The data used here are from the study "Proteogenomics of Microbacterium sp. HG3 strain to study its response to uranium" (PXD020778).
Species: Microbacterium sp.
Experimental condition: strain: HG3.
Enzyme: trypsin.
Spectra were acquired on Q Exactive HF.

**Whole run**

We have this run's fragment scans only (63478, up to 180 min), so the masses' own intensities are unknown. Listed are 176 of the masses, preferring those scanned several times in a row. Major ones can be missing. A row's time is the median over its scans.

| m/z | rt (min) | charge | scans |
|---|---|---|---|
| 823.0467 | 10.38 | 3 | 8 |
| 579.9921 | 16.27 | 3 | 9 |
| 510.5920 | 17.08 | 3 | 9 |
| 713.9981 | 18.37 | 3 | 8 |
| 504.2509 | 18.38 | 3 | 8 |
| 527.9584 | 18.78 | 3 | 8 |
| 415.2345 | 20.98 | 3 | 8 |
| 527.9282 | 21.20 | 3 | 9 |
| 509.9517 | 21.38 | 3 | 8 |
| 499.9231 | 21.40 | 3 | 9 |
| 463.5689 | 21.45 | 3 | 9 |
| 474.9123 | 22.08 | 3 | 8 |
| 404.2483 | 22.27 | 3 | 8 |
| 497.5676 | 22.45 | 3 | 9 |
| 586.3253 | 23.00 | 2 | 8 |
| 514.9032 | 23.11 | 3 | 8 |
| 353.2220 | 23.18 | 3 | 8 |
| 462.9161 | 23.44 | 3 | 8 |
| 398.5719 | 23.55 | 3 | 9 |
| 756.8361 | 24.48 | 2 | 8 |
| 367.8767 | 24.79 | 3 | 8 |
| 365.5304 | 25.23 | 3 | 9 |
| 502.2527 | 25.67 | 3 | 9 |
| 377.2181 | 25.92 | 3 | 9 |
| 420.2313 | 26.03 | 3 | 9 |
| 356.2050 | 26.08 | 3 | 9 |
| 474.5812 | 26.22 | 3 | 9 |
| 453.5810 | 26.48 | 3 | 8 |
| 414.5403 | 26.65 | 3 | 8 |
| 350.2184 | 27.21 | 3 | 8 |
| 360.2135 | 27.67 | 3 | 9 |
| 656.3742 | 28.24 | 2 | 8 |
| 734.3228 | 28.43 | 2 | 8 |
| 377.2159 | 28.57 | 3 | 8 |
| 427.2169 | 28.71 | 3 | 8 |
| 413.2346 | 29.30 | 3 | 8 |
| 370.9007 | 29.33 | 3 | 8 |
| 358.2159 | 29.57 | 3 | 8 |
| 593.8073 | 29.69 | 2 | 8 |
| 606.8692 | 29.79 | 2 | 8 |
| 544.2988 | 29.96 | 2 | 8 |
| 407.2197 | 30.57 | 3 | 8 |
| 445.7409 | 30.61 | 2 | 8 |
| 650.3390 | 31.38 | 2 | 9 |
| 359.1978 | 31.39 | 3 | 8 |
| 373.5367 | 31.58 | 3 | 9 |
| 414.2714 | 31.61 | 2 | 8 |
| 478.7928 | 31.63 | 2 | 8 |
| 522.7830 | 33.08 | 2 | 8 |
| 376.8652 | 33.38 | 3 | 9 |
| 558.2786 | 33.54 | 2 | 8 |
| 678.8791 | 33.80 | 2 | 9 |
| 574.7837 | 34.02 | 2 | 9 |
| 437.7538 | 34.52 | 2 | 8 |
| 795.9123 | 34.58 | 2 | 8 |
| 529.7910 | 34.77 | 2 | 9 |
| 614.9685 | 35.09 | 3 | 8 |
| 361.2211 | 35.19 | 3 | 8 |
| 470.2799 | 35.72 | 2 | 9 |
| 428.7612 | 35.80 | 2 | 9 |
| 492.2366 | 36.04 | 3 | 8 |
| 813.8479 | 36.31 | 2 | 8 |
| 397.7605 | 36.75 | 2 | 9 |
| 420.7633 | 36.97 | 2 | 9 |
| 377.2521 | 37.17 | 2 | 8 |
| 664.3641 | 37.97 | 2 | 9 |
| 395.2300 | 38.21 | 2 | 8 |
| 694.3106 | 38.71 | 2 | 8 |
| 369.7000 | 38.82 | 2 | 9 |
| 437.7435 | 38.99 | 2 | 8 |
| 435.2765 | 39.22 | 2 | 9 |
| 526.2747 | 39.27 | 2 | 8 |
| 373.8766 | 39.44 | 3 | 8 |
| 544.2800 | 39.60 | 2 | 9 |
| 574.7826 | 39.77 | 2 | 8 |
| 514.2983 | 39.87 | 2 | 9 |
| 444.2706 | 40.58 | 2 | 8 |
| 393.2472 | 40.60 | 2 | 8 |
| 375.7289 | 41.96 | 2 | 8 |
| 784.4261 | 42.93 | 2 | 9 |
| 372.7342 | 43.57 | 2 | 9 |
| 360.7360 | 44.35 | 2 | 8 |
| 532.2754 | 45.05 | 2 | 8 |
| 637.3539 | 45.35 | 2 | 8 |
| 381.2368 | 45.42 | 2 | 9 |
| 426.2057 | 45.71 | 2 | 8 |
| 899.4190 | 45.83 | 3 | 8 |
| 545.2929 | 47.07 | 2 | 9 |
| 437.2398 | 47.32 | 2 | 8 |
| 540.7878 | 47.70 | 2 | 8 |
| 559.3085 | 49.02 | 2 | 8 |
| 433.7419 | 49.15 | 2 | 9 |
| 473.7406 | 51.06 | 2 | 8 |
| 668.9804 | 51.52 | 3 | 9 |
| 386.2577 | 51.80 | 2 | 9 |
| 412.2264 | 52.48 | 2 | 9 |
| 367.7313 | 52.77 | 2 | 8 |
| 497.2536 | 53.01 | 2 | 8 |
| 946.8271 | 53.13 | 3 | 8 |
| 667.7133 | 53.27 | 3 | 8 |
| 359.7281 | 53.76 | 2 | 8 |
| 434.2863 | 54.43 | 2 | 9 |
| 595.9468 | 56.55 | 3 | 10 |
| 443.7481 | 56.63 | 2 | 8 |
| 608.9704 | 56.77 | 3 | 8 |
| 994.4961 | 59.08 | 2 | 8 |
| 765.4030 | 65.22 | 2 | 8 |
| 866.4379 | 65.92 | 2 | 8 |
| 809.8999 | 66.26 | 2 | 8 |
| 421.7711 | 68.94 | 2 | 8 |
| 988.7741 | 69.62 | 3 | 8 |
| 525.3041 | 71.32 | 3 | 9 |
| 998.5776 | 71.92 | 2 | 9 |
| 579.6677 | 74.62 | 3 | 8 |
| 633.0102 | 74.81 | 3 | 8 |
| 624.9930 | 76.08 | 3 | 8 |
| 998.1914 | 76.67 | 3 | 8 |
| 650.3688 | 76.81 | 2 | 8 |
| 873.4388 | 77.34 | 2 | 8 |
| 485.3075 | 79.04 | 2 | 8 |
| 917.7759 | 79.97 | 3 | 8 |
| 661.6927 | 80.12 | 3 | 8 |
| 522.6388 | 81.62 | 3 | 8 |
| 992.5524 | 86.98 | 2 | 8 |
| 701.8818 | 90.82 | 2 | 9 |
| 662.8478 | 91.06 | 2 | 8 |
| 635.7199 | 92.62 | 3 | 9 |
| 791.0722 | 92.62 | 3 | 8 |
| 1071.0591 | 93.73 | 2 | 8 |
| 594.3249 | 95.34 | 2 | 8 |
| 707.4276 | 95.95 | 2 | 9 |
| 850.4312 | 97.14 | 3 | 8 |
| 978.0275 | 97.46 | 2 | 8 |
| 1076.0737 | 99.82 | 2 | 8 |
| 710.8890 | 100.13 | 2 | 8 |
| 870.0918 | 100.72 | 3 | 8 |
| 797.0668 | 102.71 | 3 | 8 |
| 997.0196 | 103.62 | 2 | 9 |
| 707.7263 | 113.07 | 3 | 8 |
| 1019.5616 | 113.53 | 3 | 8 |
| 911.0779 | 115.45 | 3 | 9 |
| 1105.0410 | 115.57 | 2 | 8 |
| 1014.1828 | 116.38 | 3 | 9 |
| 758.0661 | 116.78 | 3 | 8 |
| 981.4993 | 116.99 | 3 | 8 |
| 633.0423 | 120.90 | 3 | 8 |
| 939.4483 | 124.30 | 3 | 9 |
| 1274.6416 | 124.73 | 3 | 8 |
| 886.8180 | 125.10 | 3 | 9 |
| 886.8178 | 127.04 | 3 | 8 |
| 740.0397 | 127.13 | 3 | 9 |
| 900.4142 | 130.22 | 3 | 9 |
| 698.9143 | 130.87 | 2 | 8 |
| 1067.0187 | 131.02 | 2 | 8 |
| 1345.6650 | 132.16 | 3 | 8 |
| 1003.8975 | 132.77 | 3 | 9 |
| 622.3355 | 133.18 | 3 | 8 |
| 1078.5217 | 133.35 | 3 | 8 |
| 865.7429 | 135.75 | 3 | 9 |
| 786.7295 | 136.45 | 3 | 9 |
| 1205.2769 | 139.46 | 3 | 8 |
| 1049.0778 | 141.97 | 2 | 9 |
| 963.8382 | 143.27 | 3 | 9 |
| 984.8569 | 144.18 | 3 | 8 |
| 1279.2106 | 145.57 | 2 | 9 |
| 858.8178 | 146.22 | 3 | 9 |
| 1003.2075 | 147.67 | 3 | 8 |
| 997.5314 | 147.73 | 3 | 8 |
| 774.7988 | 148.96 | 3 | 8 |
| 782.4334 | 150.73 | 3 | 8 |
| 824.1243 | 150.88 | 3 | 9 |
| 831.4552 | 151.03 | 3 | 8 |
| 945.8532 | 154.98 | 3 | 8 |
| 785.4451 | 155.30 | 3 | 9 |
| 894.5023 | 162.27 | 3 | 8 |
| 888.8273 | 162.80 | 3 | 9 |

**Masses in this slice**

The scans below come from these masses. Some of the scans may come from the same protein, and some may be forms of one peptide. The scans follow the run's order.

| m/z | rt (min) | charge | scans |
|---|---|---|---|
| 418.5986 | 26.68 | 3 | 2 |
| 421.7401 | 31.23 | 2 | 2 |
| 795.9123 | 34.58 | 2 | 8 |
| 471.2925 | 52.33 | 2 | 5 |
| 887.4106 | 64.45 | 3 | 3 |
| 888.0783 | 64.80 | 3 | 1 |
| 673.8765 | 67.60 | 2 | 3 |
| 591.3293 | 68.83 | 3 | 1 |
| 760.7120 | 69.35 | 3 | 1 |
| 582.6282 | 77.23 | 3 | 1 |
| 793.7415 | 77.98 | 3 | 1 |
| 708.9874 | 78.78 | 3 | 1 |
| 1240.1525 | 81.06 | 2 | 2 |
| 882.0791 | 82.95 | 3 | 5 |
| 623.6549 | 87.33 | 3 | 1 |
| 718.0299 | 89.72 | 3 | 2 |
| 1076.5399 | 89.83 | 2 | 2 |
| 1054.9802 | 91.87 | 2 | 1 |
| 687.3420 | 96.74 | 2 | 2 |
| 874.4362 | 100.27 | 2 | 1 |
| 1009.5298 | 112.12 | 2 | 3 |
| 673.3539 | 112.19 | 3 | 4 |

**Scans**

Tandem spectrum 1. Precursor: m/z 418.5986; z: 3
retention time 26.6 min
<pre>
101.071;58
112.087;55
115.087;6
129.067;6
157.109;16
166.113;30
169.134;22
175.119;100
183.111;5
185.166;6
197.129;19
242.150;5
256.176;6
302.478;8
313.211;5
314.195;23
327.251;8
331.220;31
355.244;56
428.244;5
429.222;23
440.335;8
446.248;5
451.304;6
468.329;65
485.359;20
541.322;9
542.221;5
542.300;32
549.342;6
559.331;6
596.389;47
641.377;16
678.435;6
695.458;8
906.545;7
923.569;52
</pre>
Peak annotations: 175.119 is y1; 468.329 is b4; 101.071 is immonium Q; 355.244 is b3; 112.087 is immonium R-NH3; 923.569 is b8; 596.389 is b5; 542.300 is y4-NH3; 331.220 is y2; 166.113 is y2++; 429.222 is y3-NH3; 314.195 is y2-NH3; 157.109 is y1-H2O; 641.377 is y5-NH3; 541.322 is y4-H2O; 327.251 is a3; 695.458 is b6; 440.335 is a4; 906.545 is b8-NH3; 559.331 is y4; 256.176 is b2; 451.304 is b4-NH3; 678.435 is b6-NH3; 549.342 is y9++; 242.150 is internal LQ; 446.248 is y3; 313.211 is y2-H2O
Possible peptides:
1. RVVLQVLDRR, almost certain, 99%
Protein: Protein translocase subunit SecA (secA, A0AAJ5V9M0, Microbacterium maritypicum)

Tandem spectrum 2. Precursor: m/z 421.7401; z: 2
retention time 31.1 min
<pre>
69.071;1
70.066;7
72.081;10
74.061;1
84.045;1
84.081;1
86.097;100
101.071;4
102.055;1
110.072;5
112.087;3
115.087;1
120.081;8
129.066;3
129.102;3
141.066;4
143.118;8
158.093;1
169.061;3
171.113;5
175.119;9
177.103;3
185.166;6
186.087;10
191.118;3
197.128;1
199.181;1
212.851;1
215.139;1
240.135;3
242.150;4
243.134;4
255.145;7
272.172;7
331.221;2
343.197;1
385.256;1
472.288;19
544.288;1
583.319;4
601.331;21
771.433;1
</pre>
Peak annotations: 86.097 is immonium L/I; 601.331 is y5; 472.288 is y4; 175.119 is y1; 143.118 is internal GI-CO; 70.066 is immonium P; 272.172 is y2; 255.145 is y2-NH3; 171.113 is internal GI; 101.071 is a2; 242.150 is b3; 583.319 is y5-H2O; 243.134 is internal IE; 112.087 is immonium R-NH3; 129.066 is b2; 215.139 is internal IE-CO; 771.433 is y7; 158.093 is y1-NH3; 102.055 is immonium E; 385.256 is y3; 84.045 is immonium E-H2O
Possible peptides:
1. AGIESLPR, almost certain, 99%
Protein: Amino acid ABC transporter permease (PWF71_05925, A0AAJ5VDF5, Microbacterium maritypicum)

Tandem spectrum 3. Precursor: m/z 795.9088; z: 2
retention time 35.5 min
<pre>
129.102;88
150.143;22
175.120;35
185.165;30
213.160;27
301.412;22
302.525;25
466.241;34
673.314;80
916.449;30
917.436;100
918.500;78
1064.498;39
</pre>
Peak annotations: 673.314 is b6; 918.500 is y7; 175.120 is y1; 466.241 is y3
Possible peptides:
1. AMAQRDPLIEYQR, highly likely, 90%
Protein: Protein translocase subunit SecA (secA, A0AAJ5V9M0, Microbacterium maritypicum)

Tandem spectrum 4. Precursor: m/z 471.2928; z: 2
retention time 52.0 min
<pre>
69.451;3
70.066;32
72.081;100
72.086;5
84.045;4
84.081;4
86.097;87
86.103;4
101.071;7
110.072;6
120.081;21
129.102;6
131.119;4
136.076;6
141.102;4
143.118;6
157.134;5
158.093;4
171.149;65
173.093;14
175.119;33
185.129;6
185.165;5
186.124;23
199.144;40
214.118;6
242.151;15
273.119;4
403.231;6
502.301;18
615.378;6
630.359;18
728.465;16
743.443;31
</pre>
Peak annotations: 72.081 is immonium V; 86.097 is immonium L/I; 171.149 is a2; 199.144 is b2; 175.119 is y1; 743.443 is y6; 502.301 is y4; 630.359 is y5; 242.151 is internal LQ; 101.071 is immonium Q; 403.231 is y3; 84.045 is immonium Q-NH3; 273.119 is y2-NH3; 158.093 is y1-NH3
Possible peptides:
1. VVLQVLDR, almost certain, 99%
Protein: Protein translocase subunit SecA (secA, A0AAJ5V9M0, Microbacterium maritypicum)

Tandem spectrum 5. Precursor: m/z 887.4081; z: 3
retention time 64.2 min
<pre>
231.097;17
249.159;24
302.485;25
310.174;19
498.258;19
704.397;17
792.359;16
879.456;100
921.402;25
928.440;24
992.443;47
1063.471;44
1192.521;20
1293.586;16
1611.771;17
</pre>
Peak annotations: 992.443 is y8; 1063.471 is y9; 921.402 is y7; 249.159 is a2; 928.440 is y8-CH4SO; 1192.521 is y10; 310.174 is y2; 498.258 is y4; 704.397 is b6; 231.097 is internal ET; 792.359 is y6; 1293.586 is y11
Possible peptides:
1. LYDKLAGM[+15.9949]TGTAETEAAEFM[+15.9949]STYK, more likely than not, 70%
2. LYDKLSGMTGTAETEAAEFM[+15.9949]STYK, less likely, 20%
More than one sequence is compatible with the scan.
Protein: Protein translocase subunit SecA (secA, A0AAJ5V9M0, Microbacterium maritypicum), if the peptide is right

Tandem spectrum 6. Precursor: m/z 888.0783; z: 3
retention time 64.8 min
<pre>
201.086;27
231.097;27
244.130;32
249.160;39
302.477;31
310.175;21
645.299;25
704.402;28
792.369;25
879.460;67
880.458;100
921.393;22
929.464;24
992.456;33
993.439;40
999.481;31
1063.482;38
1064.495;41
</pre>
Peak annotations: 1064.495 is y9 isotope; 249.160 is a2; 1063.482 is y9; 992.456 is y8; 999.481 is b19-H2O++; 645.299 is y5; 792.369 is y6; 921.393 is y7; 310.175 is y2
Possible peptides:
1. LYDKLSGMTGTAETEAAEFM[+15.9949]STYK as its M+2 isotope, highly likely, 90%
Protein: a variant or close relative of Protein translocase subunit SecA (secA, A0AAJ5V9M0, Microbacterium maritypicum)

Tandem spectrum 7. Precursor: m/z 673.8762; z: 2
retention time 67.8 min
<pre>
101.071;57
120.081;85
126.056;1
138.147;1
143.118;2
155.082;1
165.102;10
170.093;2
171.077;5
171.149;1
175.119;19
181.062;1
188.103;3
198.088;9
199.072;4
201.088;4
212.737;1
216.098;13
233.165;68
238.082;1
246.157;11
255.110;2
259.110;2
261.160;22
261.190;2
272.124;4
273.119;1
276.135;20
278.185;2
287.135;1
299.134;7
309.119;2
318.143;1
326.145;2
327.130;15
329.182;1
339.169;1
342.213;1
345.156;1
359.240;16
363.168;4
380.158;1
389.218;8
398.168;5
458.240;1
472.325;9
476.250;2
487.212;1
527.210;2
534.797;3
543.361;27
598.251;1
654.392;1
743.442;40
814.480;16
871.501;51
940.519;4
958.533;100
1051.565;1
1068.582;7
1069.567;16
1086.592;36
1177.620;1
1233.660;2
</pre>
Peak annotations: 958.533 is y10; 120.081 is immonium F; 233.165 is a2; 101.071 is immonium Q; 871.501 is y9; 743.442 is y7; 1086.592 is y11; 543.361 is y5; 261.160 is b2; 276.135 is internal FQ; 175.119 is y1; 814.480 is y8; 359.240 is y3; 1069.567 is y11-NH3; 216.098 is internal QS; 246.157 is y2; 472.325 is y4; 198.088 is internal QS-H2O; 389.218 is b3; 1068.582 is y11-H2O; 940.519 is y10-H2O; 363.168 is internal FQS; 201.088 is internal AE; 272.124 is internal AAE; 188.103 is internal QS-CO; 534.797 is y11-H2O++; 476.250 is b4; 1233.660 is y12; 255.110 is internal QSG-H2O; 342.213 is y3-NH3; 287.135 is internal SGAA; 654.392 is y6-H2O; 345.156 is internal FQS-H2O; 273.119 is internal QSG; 458.240 is b4-H2O
Possible peptides:
1. LFQSGAAEAILAR, almost certain, 99%
Protein: Protein translocase subunit SecA (secA, A0AAJ5V9M0, Microbacterium maritypicum)

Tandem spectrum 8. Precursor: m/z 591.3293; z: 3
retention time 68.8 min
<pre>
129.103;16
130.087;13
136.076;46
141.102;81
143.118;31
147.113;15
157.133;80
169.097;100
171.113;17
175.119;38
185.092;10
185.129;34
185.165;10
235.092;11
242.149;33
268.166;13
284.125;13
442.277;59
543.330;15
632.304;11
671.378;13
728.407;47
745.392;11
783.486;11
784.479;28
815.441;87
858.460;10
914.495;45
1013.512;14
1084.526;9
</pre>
Peak annotations: 169.097 is internal PA; 815.441 is y8; 141.102 is internal PA-CO; 157.133 is a2; 442.277 is y4; 728.407 is y7; 914.495 is y9; 175.119 is y1; 185.129 is b2; 242.149 is b3; 143.118 is internal LG-CO; 171.113 is internal LG; 543.330 is y5; 268.166 is internal PAV; 671.378 is y6; 745.392 is b8; 632.304 is b7; 858.460 is b9
Possible peptides:
1. ALGMTTGIIVSGQTPAVR, almost certain, 99%
Protein: Protein translocase subunit SecA (secA, A0AAJ5V9M0, Microbacterium maritypicum)

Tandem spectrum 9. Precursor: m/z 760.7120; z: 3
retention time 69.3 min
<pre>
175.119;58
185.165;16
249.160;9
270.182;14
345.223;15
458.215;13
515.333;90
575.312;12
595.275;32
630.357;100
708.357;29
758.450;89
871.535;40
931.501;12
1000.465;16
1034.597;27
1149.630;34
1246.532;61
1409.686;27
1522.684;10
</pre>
Peak annotations: 630.357 is y6; 515.333 is y5; 758.450 is y7; 1246.532 is b9; 175.119 is y1; 871.535 is y8; 1149.630 is y10; 595.275 is b4; 708.357 is b5; 1034.597 is y9; 1000.465 is b7; 345.223 is y3; 458.215 is b3; 575.312 is y10++; 1522.684 is b11
Possible peptides:
1. WRDHLYEMDYLKDGIGLR, highly likely, 95%
Protein: Protein translocase subunit SecA (secA, A0AAJ5V9M0, Microbacterium maritypicum)

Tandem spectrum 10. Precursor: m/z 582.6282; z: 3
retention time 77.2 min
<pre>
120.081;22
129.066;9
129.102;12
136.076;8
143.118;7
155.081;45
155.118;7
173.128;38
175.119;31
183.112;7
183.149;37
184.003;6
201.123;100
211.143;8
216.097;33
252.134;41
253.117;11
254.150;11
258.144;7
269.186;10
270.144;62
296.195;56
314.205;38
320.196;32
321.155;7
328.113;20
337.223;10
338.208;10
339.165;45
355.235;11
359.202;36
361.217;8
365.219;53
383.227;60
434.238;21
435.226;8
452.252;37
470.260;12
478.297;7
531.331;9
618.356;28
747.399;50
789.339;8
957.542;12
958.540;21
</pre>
Peak annotations: 747.399 is y7; 216.097 is b2; 175.119 is y1; 618.356 is y6; 120.081 is immonium F; 957.542 is y9; 361.217 is y3; 789.339 is b7
Possible peptides:
1. TNFPDDVPIESGLVSR, highly likely, 90%
Protein: Protein translocase subunit SecA (secA, A0AAJ5V9M0, Microbacterium maritypicum)

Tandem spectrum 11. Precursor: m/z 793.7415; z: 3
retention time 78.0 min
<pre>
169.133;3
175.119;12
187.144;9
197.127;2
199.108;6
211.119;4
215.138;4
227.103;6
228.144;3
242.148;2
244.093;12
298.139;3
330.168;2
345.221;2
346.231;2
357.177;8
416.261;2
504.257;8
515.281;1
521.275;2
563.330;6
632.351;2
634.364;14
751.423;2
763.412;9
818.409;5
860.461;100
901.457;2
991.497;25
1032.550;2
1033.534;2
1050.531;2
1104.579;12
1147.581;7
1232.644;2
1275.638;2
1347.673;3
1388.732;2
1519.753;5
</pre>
Peak annotations: 860.461 is y8; 991.497 is y9; 634.364 is y6; 244.093 is internal DQ; 1104.579 is y10; 175.119 is y1; 763.412 is y7; 187.144 is internal TL-CO; 357.177 is internal LDQ; 504.257 is b4; 1147.581 is b10; 563.330 is y5; 199.108 is internal PE-CO; 227.103 is internal PE; 1519.753 is b13; 818.409 is b7; 215.138 is internal TL; 211.119 is b2-NH3; 1347.673 is y12; 228.144 is b2; 298.139 is internal PEA; 1275.638 is b11; 901.457 is b8-H2O; 1388.732 is b12; 1032.550 is b9; 632.351 is b5; 1232.644 is y11; 416.261 is y4; 242.148 is internal QL; 197.127 is internal TL-H2O; 330.168 is internal TLD; 345.221 is y3
Possible peptides:
1. ARFEKGETLDQLMPEAFAAVR, almost certain, 99%
Protein: Protein translocase subunit SecA (secA, A0AAJ5V9M0, Microbacterium maritypicum)

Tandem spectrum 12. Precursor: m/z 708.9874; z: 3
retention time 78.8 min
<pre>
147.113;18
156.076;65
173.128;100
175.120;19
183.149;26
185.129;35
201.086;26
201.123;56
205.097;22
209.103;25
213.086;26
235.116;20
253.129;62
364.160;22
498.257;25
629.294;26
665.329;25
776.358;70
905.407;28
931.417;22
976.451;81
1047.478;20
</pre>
Peak annotations: 173.128 is a2; 976.451 is y8; 776.358 is y6; 201.123 is b2; 905.407 is y7; 201.086 is internal AE; 629.294 is y5; 498.257 is y4; 931.417 is b10-H2O; 1047.478 is y9; 147.113 is y1
Possible peptides:
1. LSGMTGTAETEAAEFMSTYK, more likely than not, 70%
2. LAGM[+15.9949]TGTAETEAAEFMSTYK, less likely, 20%
More than one sequence is compatible with the scan.
Protein: a variant or close relative of Protein translocase subunit SecA (secA, A0AAJ5V9M0, Microbacterium maritypicum), if the peptide is right

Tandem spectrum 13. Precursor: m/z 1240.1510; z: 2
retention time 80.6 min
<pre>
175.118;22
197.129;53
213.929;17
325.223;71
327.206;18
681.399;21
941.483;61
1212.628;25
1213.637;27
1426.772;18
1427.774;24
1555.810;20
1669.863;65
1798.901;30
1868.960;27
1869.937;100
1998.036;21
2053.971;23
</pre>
Peak annotations: 1869.937 is y16; 325.223 is internal PVK; 1669.863 is y14; 941.483 is y7; 197.129 is internal VP; 1798.901 is y15; 1213.637 is y10 isotope; 1212.628 is y10; 1427.774 is y12 isotope; 175.118 is y1; 1998.036 is y17; 681.399 is b7; 1555.810 is y13; 1426.772 is y12
Possible peptides:
1. EGVPVKAENQ[+0.9840]TLATVTLQNYFR, more likely than not, 80%
2. EGVPVKAEN[+0.9840]QTLATVTLQNYFR, less likely, 10%
These differ only in where the modification sits.
Protein: Protein translocase subunit SecA (secA, A0AAJ5V9M0, Microbacterium maritypicum)

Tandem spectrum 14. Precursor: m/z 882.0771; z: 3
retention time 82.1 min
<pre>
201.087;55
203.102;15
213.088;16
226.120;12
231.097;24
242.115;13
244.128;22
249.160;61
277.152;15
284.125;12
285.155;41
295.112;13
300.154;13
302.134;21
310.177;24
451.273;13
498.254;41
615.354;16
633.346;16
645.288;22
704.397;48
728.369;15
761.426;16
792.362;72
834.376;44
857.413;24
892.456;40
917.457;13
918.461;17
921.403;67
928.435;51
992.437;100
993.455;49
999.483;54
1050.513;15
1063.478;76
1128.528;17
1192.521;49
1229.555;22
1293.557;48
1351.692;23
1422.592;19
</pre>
Peak annotations: 992.437 is y8; 1063.478 is y9; 792.362 is y6; 921.403 is y7; 249.160 is a2; 201.087 is internal AE; 999.483 is y9-CH4SO; 928.435 is y8-CH4SO; 1192.521 is y10; 704.397 is b6; 1293.557 is y11; 498.254 is y4; 892.456 is b8; 310.177 is y2; 231.097 is internal ET; 645.288 is y5; 244.128 is internal DK; 302.134 is internal TAE; 1422.592 is y12; 615.354 is b5-H2O; 213.088 is internal ET-H2O; 761.426 is b7; 203.102 is internal ET-CO; 277.152 is b2; 1050.513 is b10; 295.112 is internal FM[+15.9949]; 284.125 is internal TAE-H2O
Possible peptides:
1. LYDKLAGMTGTAETEAAEFM[+15.9949]STYK, almost certain, 99%
Protein: Protein translocase subunit SecA (secA, A0AAJ5V9M0, Microbacterium maritypicum)

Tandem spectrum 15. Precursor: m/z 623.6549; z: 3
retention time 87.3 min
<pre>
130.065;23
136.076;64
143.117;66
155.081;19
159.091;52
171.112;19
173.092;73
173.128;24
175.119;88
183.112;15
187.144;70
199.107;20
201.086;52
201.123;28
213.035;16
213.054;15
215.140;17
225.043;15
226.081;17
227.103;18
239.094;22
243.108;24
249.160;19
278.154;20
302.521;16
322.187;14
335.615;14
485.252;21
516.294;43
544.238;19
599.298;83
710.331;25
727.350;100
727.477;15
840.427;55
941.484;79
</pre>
Peak annotations: 727.350 is y5; 175.119 is y1; 599.298 is y4; 941.484 is y7; 173.092 is a2; 187.144 is internal TL-CO; 136.076 is immonium Y; 840.427 is y6; 201.086 is b2; 201.123 is internal TV; 710.331 is y5-NH3; 173.128 is internal TV-CO; 243.108 is internal NQ; 485.252 is y3; 544.238 is b5; 215.140 is internal TL; 183.112 is internal TV-H2O; 322.187 is y2
Possible peptides:
1. AENQTLATVTLQNYFR, almost certain, 99%
Protein: Protein translocase subunit SecA (secA, A0AAJ5V9M0, Microbacterium maritypicum)

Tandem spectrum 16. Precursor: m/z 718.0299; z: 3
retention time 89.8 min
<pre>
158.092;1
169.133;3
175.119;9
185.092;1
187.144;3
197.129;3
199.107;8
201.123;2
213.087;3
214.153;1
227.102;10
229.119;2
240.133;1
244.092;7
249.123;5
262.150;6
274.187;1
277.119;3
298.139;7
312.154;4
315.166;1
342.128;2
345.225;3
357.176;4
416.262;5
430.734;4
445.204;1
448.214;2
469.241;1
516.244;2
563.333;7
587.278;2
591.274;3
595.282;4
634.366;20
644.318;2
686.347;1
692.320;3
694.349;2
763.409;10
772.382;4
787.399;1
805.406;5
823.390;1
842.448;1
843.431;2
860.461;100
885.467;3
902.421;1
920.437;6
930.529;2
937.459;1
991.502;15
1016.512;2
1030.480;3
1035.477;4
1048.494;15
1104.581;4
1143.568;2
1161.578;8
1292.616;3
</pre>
Relative to scan 11, this peptide measures about 227.13 Da lighter. The peaks in common include scan 11's y3, y4, y5, y6, y7, y8, y9 and y10. Moved by the same mass: scan 11's b4 to 277.119 (b2 here), b7 to 591.274 (b5 here), b9 to 805.406 (b7 here), b10 to 920.437 (b8 here), b11 to 1048.494 (b9 here).
Peak annotations: 860.461 is y8; 634.366 is y6; 1048.494 is b9; 991.502 is y9; 763.409 is y7; 227.102 is internal PE; 175.119 is y1; 1161.578 is b10; 199.107 is internal PE-CO; 244.092 is internal DQ; 563.333 is y5; 298.139 is internal PEA; 920.437 is b8; 805.406 is b7; 416.262 is y4; 249.123 is a2; 430.734 is y8++; 357.176 is internal LDQ; 1104.581 is y10; 277.119 is b2; 692.320 is b6; 591.274 is b5; 345.225 is y3; 1030.480 is b9-H2O; 1292.616 is b11; 229.119 is internal LD; 843.431 is y8-NH3; 516.244 is internal PEAFA; 587.278 is internal PEAFAA; 201.123 is internal LD-CO; 1143.568 is b10-H2O; 787.399 is b7-H2O; 445.204 is b4-NH3; 842.448 is y8-H2O; 902.421 is b8-H2O; 274.187 is y2; 158.092 is y1-NH3; 315.166 is internal EKG
Possible peptides:
1. FEKGETLDQLMPEAFAAVR, almost certain, 99%
Protein: Protein translocase subunit SecA (secA, A0AAJ5V9M0, Microbacterium maritypicum)

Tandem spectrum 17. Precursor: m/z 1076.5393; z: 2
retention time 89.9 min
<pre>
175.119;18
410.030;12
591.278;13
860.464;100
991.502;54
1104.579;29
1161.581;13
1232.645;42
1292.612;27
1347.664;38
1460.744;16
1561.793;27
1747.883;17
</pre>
The same neutral mass as scan 16, in a different charge state and at about the same time. The peaks in common include scan 16's b5, b10, b11, y1, y8, y9 and y10.
Peak annotations: 860.464 is y8; 991.502 is y9; 1232.645 is y11; 1347.664 is y12; 1104.579 is y10; 1292.612 is b11; 1561.793 is y14; 175.119 is y1; 1747.883 is y16; 1460.744 is y13; 591.278 is b5; 1161.581 is b10
Possible peptides:
1. FEKGETLDQLMPEAFAAVR, almost certain, 99%
Protein: Protein translocase subunit SecA (secA, A0AAJ5V9M0, Microbacterium maritypicum)

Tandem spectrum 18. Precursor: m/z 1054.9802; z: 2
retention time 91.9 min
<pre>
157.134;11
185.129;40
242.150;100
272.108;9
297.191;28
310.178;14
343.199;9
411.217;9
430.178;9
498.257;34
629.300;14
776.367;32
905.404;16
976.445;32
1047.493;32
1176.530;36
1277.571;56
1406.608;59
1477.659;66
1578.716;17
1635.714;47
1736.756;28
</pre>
Peak annotations: 242.150 is b3; 1477.659 is y13; 1406.608 is y12; 1277.571 is y11; 1635.714 is y15; 185.129 is b2; 1176.530 is y10; 498.257 is y4; 776.367 is y6; 1047.493 is y9; 976.445 is y8; 1736.756 is y16; 1578.716 is y14; 905.404 is y7; 310.178 is y2; 629.300 is y5; 157.134 is a2; 411.217 is y3
Possible peptides:
1. LAGMTGTAETEAAEFMSTYK, almost certain, 99%
Protein: Protein translocase subunit SecA (secA, A0AAJ5V9M0, Microbacterium maritypicum)

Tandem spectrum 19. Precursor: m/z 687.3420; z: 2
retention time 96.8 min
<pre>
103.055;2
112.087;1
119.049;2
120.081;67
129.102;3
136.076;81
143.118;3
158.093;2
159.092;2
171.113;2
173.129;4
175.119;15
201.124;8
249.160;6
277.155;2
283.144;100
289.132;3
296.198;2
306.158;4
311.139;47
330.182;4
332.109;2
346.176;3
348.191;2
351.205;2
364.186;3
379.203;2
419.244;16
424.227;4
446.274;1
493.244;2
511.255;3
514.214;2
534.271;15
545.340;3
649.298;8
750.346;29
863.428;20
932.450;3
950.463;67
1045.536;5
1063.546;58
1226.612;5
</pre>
Peak annotations: 283.144 is a2; 136.076 is immonium Y; 120.081 is immonium F; 950.463 is y8; 1063.546 is y9; 311.139 is b2; 750.346 is y6; 863.428 is y7; 419.244 is y3; 534.271 is y4; 175.119 is y1; 649.298 is y5; 201.124 is internal LS; 249.160 is internal YL-CO; 1226.612 is y10; 1045.536 is y9-H2O; 424.227 is b3; 173.129 is internal LS-CO; 306.158 is y2; 932.450 is y8-H2O; 289.132 is y2-NH3; 346.176 is internal YLS-H2O; 364.186 is internal YLS; 511.255 is b4; 493.244 is b4-H2O; 277.155 is internal YL; 158.093 is y1-NH3; 332.109 is internal TDD; 112.087 is immonium R-NH3
Possible peptides:
1. FYLSLTDDLMR, almost certain, 99%
Protein: Protein translocase subunit SecA (secA, A0AAJ5V9M0, Microbacterium maritypicum)

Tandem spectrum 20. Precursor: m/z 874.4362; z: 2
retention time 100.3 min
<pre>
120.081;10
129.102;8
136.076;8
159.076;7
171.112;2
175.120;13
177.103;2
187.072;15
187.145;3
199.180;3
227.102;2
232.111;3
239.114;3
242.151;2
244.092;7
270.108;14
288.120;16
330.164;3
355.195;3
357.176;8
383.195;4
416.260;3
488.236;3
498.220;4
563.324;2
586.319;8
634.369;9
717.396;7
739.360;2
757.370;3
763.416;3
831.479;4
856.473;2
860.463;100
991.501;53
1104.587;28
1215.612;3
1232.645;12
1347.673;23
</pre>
Relative to scan 17, the neutral mass is about 404.21 Da lighter. Recurring here: scan 17's y1, y8, y9, y10, y11 and y12. Moved by the same mass: scan 17's b5 to 187.072 (b2 here), b10 to 757.370 (b7 here).
Peak annotations: 860.463 is y8; 991.501 is y9; 1104.587 is y10; 1347.673 is y12; 288.120 is b3; 187.072 is b2; 270.108 is b3-H2O; 175.120 is y1; 1232.645 is y11; 120.081 is immonium F; 634.369 is y6; 357.176 is internal LDQ; 244.092 is internal DQ; 159.076 is a2; 498.220 is b5-H2O; 383.195 is b4-H2O; 330.164 is internal TLD; 1215.612 is y11-NH3; 416.260 is y4; 757.370 is b7; 763.416 is y7; 739.360 is b7-H2O; 563.324 is y5; 171.112 is internal AV; 242.151 is internal QL; 227.102 is internal PE
Possible peptides:
1. GETLDQLMPEAFAAVR, almost certain, 99%
Protein: Protein translocase subunit SecA (secA, A0AAJ5V9M0, Microbacterium maritypicum)

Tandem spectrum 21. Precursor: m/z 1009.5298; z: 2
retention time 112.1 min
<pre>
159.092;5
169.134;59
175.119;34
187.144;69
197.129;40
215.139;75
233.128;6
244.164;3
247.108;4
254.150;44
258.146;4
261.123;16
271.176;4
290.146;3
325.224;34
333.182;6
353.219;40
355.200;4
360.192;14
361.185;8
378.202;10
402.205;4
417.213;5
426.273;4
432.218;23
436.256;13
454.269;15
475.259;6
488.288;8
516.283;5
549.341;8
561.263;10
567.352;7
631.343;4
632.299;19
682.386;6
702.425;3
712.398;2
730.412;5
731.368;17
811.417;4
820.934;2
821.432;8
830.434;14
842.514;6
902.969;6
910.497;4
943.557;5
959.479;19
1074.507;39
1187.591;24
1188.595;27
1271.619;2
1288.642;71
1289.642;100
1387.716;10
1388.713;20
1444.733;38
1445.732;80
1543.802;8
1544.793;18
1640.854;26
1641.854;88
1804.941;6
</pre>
Peak annotations: 1289.642 is y12 isotope; 215.139 is b2; 1288.642 is y12; 187.144 is a2; 254.150 is internal PVG; 353.219 is internal PVGV; 197.129 is b2-H2O; 1074.507 is y10; 1444.733 is y14; 175.119 is y1; 1188.595 is b11; 1640.854 is y16; 1187.591 is y11; 432.218 is y4; 632.299 is y6; 959.479 is y9; 731.368 is y7; 261.123 is internal YP; 454.269 is internal PVGVT; 360.192 is b3-H2O; 830.434 is y8; 378.202 is b3; 1387.716 is y13; 561.263 is y5; 361.185 is y3; 1543.802 is y15; 567.352 is internal PVGVTI; 475.259 is b4; 233.128 is internal YP-CO; 417.213 is internal YPVG; 730.412 is b7; 631.343 is b6; 258.146 is internal GVT; 290.146 is y2; 820.934 is y16++; 712.398 is b7-H2O; 1271.619 is y12-NH3
Possible peptides:
1. TLYPVGVTIDEVVAEAADR, almost certain, 99%
Protein: Protein translocase subunit SecA (secA, A0AAJ5V9M0, Microbacterium maritypicum)

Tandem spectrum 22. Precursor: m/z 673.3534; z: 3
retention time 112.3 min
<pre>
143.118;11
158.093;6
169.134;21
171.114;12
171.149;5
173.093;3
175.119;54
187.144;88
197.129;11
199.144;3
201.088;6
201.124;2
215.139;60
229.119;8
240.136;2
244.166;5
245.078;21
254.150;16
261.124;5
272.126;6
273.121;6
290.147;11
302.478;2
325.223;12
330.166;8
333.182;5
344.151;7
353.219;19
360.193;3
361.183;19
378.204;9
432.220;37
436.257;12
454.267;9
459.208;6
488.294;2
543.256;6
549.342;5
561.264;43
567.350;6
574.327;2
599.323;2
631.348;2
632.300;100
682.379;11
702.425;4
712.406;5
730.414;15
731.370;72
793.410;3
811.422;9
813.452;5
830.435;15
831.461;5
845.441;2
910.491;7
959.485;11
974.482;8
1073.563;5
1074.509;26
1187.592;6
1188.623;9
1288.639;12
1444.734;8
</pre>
Same neutral mass as scan 21, in a different charge state and at about the same time. The peaks in common include that scan's y6, y7, y8, y9, y10, y11, y12 and y14.
Peak annotations: 632.300 is y6; 187.144 is a2; 731.370 is y7; 215.139 is b2; 175.119 is y1; 561.264 is y5; 432.220 is y4; 1074.509 is y10; 245.078 is internal DE; 353.219 is internal PVGV; 361.183 is y3; 254.150 is internal PVG; 730.414 is b7; 830.435 is y8; 1288.639 is y12; 171.114 is internal VA; 959.485 is y9; 290.147 is y2; 197.129 is b2-H2O; 143.118 is internal VA-CO; 1188.623 is b11; 378.204 is b3; 454.267 is internal PVGVT; 330.166 is internal TID; 1444.734 is y14; 229.119 is internal ID; 567.350 is internal PVGVTI; 459.208 is internal TIDE; 272.126 is internal AEA; 158.093 is y1-NH3; 273.121 is y2-NH3; 543.256 is y5-H2O; 201.088 is internal AE; 1187.592 is y11; 831.461 is b8; 171.149 is internal VV-CO; 261.124 is internal YP; 813.452 is b8-H2O; 712.406 is b7-H2O; 702.425 is a7; 173.093 is internal AE-CO; 199.144 is internal VV; 360.193 is b3-H2O; 201.124 is internal VT; 631.348 is b6; 574.327 is b5
Possible peptides:
1. TLYPVGVTIDEVVAEAADR, almost certain, 99%
Protein: Protein translocase subunit SecA (secA, A0AAJ5V9M0, Microbacterium maritypicum)

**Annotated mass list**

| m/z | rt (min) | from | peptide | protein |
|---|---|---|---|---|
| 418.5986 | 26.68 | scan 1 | RVVLQVLDRR | secA |
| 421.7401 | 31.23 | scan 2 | AGIESLPR | Amino acid ABC transporter permease (A0AAJ5VDF5) |
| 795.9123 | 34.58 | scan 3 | AMAQRDPLIEYQR | secA |
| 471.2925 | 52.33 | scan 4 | VVLQVLDR | secA |
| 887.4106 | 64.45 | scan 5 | LYDKLAGM[+15.9949]TGTAETEAAEFM[+15.9949]STYK (uncertain) | secA, if the peptide is right |
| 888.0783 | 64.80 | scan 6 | LYDKLSGMTGTAETEAAEFM[+15.9949]STYK as its M+2 isotope | a variant or close relative of secA |
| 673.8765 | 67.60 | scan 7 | LFQSGAAEAILAR | secA |
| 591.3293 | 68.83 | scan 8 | ALGMTTGIIVSGQTPAVR | secA |
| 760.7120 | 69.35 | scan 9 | WRDHLYEMDYLKDGIGLR | secA |
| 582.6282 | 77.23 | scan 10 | TNFPDDVPIESGLVSR | secA |
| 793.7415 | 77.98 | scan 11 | ARFEKGETLDQLMPEAFAAVR | secA |
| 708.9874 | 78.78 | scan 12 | LSGMTGTAETEAAEFMSTYK (uncertain) | a variant or close relative of secA, if the peptide is right |
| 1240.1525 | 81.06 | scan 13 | EGVPVKAENQ[+0.9840]TLATVTLQNYFR (site uncertain) | secA |
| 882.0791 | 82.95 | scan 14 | LYDKLAGMTGTAETEAAEFM[+15.9949]STYK | secA |
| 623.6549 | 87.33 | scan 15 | AENQTLATVTLQNYFR | secA |
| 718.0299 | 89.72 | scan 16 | FEKGETLDQLMPEAFAAVR | secA |
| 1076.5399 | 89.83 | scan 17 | FEKGETLDQLMPEAFAAVR | secA |
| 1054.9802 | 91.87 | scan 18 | LAGMTGTAETEAAEFMSTYK | secA |
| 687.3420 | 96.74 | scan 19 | FYLSLTDDLMR | secA |
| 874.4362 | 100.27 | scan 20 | GETLDQLMPEAFAAVR | secA |
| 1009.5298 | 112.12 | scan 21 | TLYPVGVTIDEVVAEAADR | secA |
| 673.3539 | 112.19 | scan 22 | TLYPVGVTIDEVVAEAADR | secA |

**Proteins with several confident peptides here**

- Scans 1, 3, 4, 6, 7, 8, 9, 10, 11, 13, 14, 15, 16, 17, 18, 19, 20, 21 and 22: 17 peptides of Protein translocase subunit SecA (secA, A0AAJ5V9M0, Microbacterium maritypicum) or of its close relatives. Scans 5 and 12 may belong here too.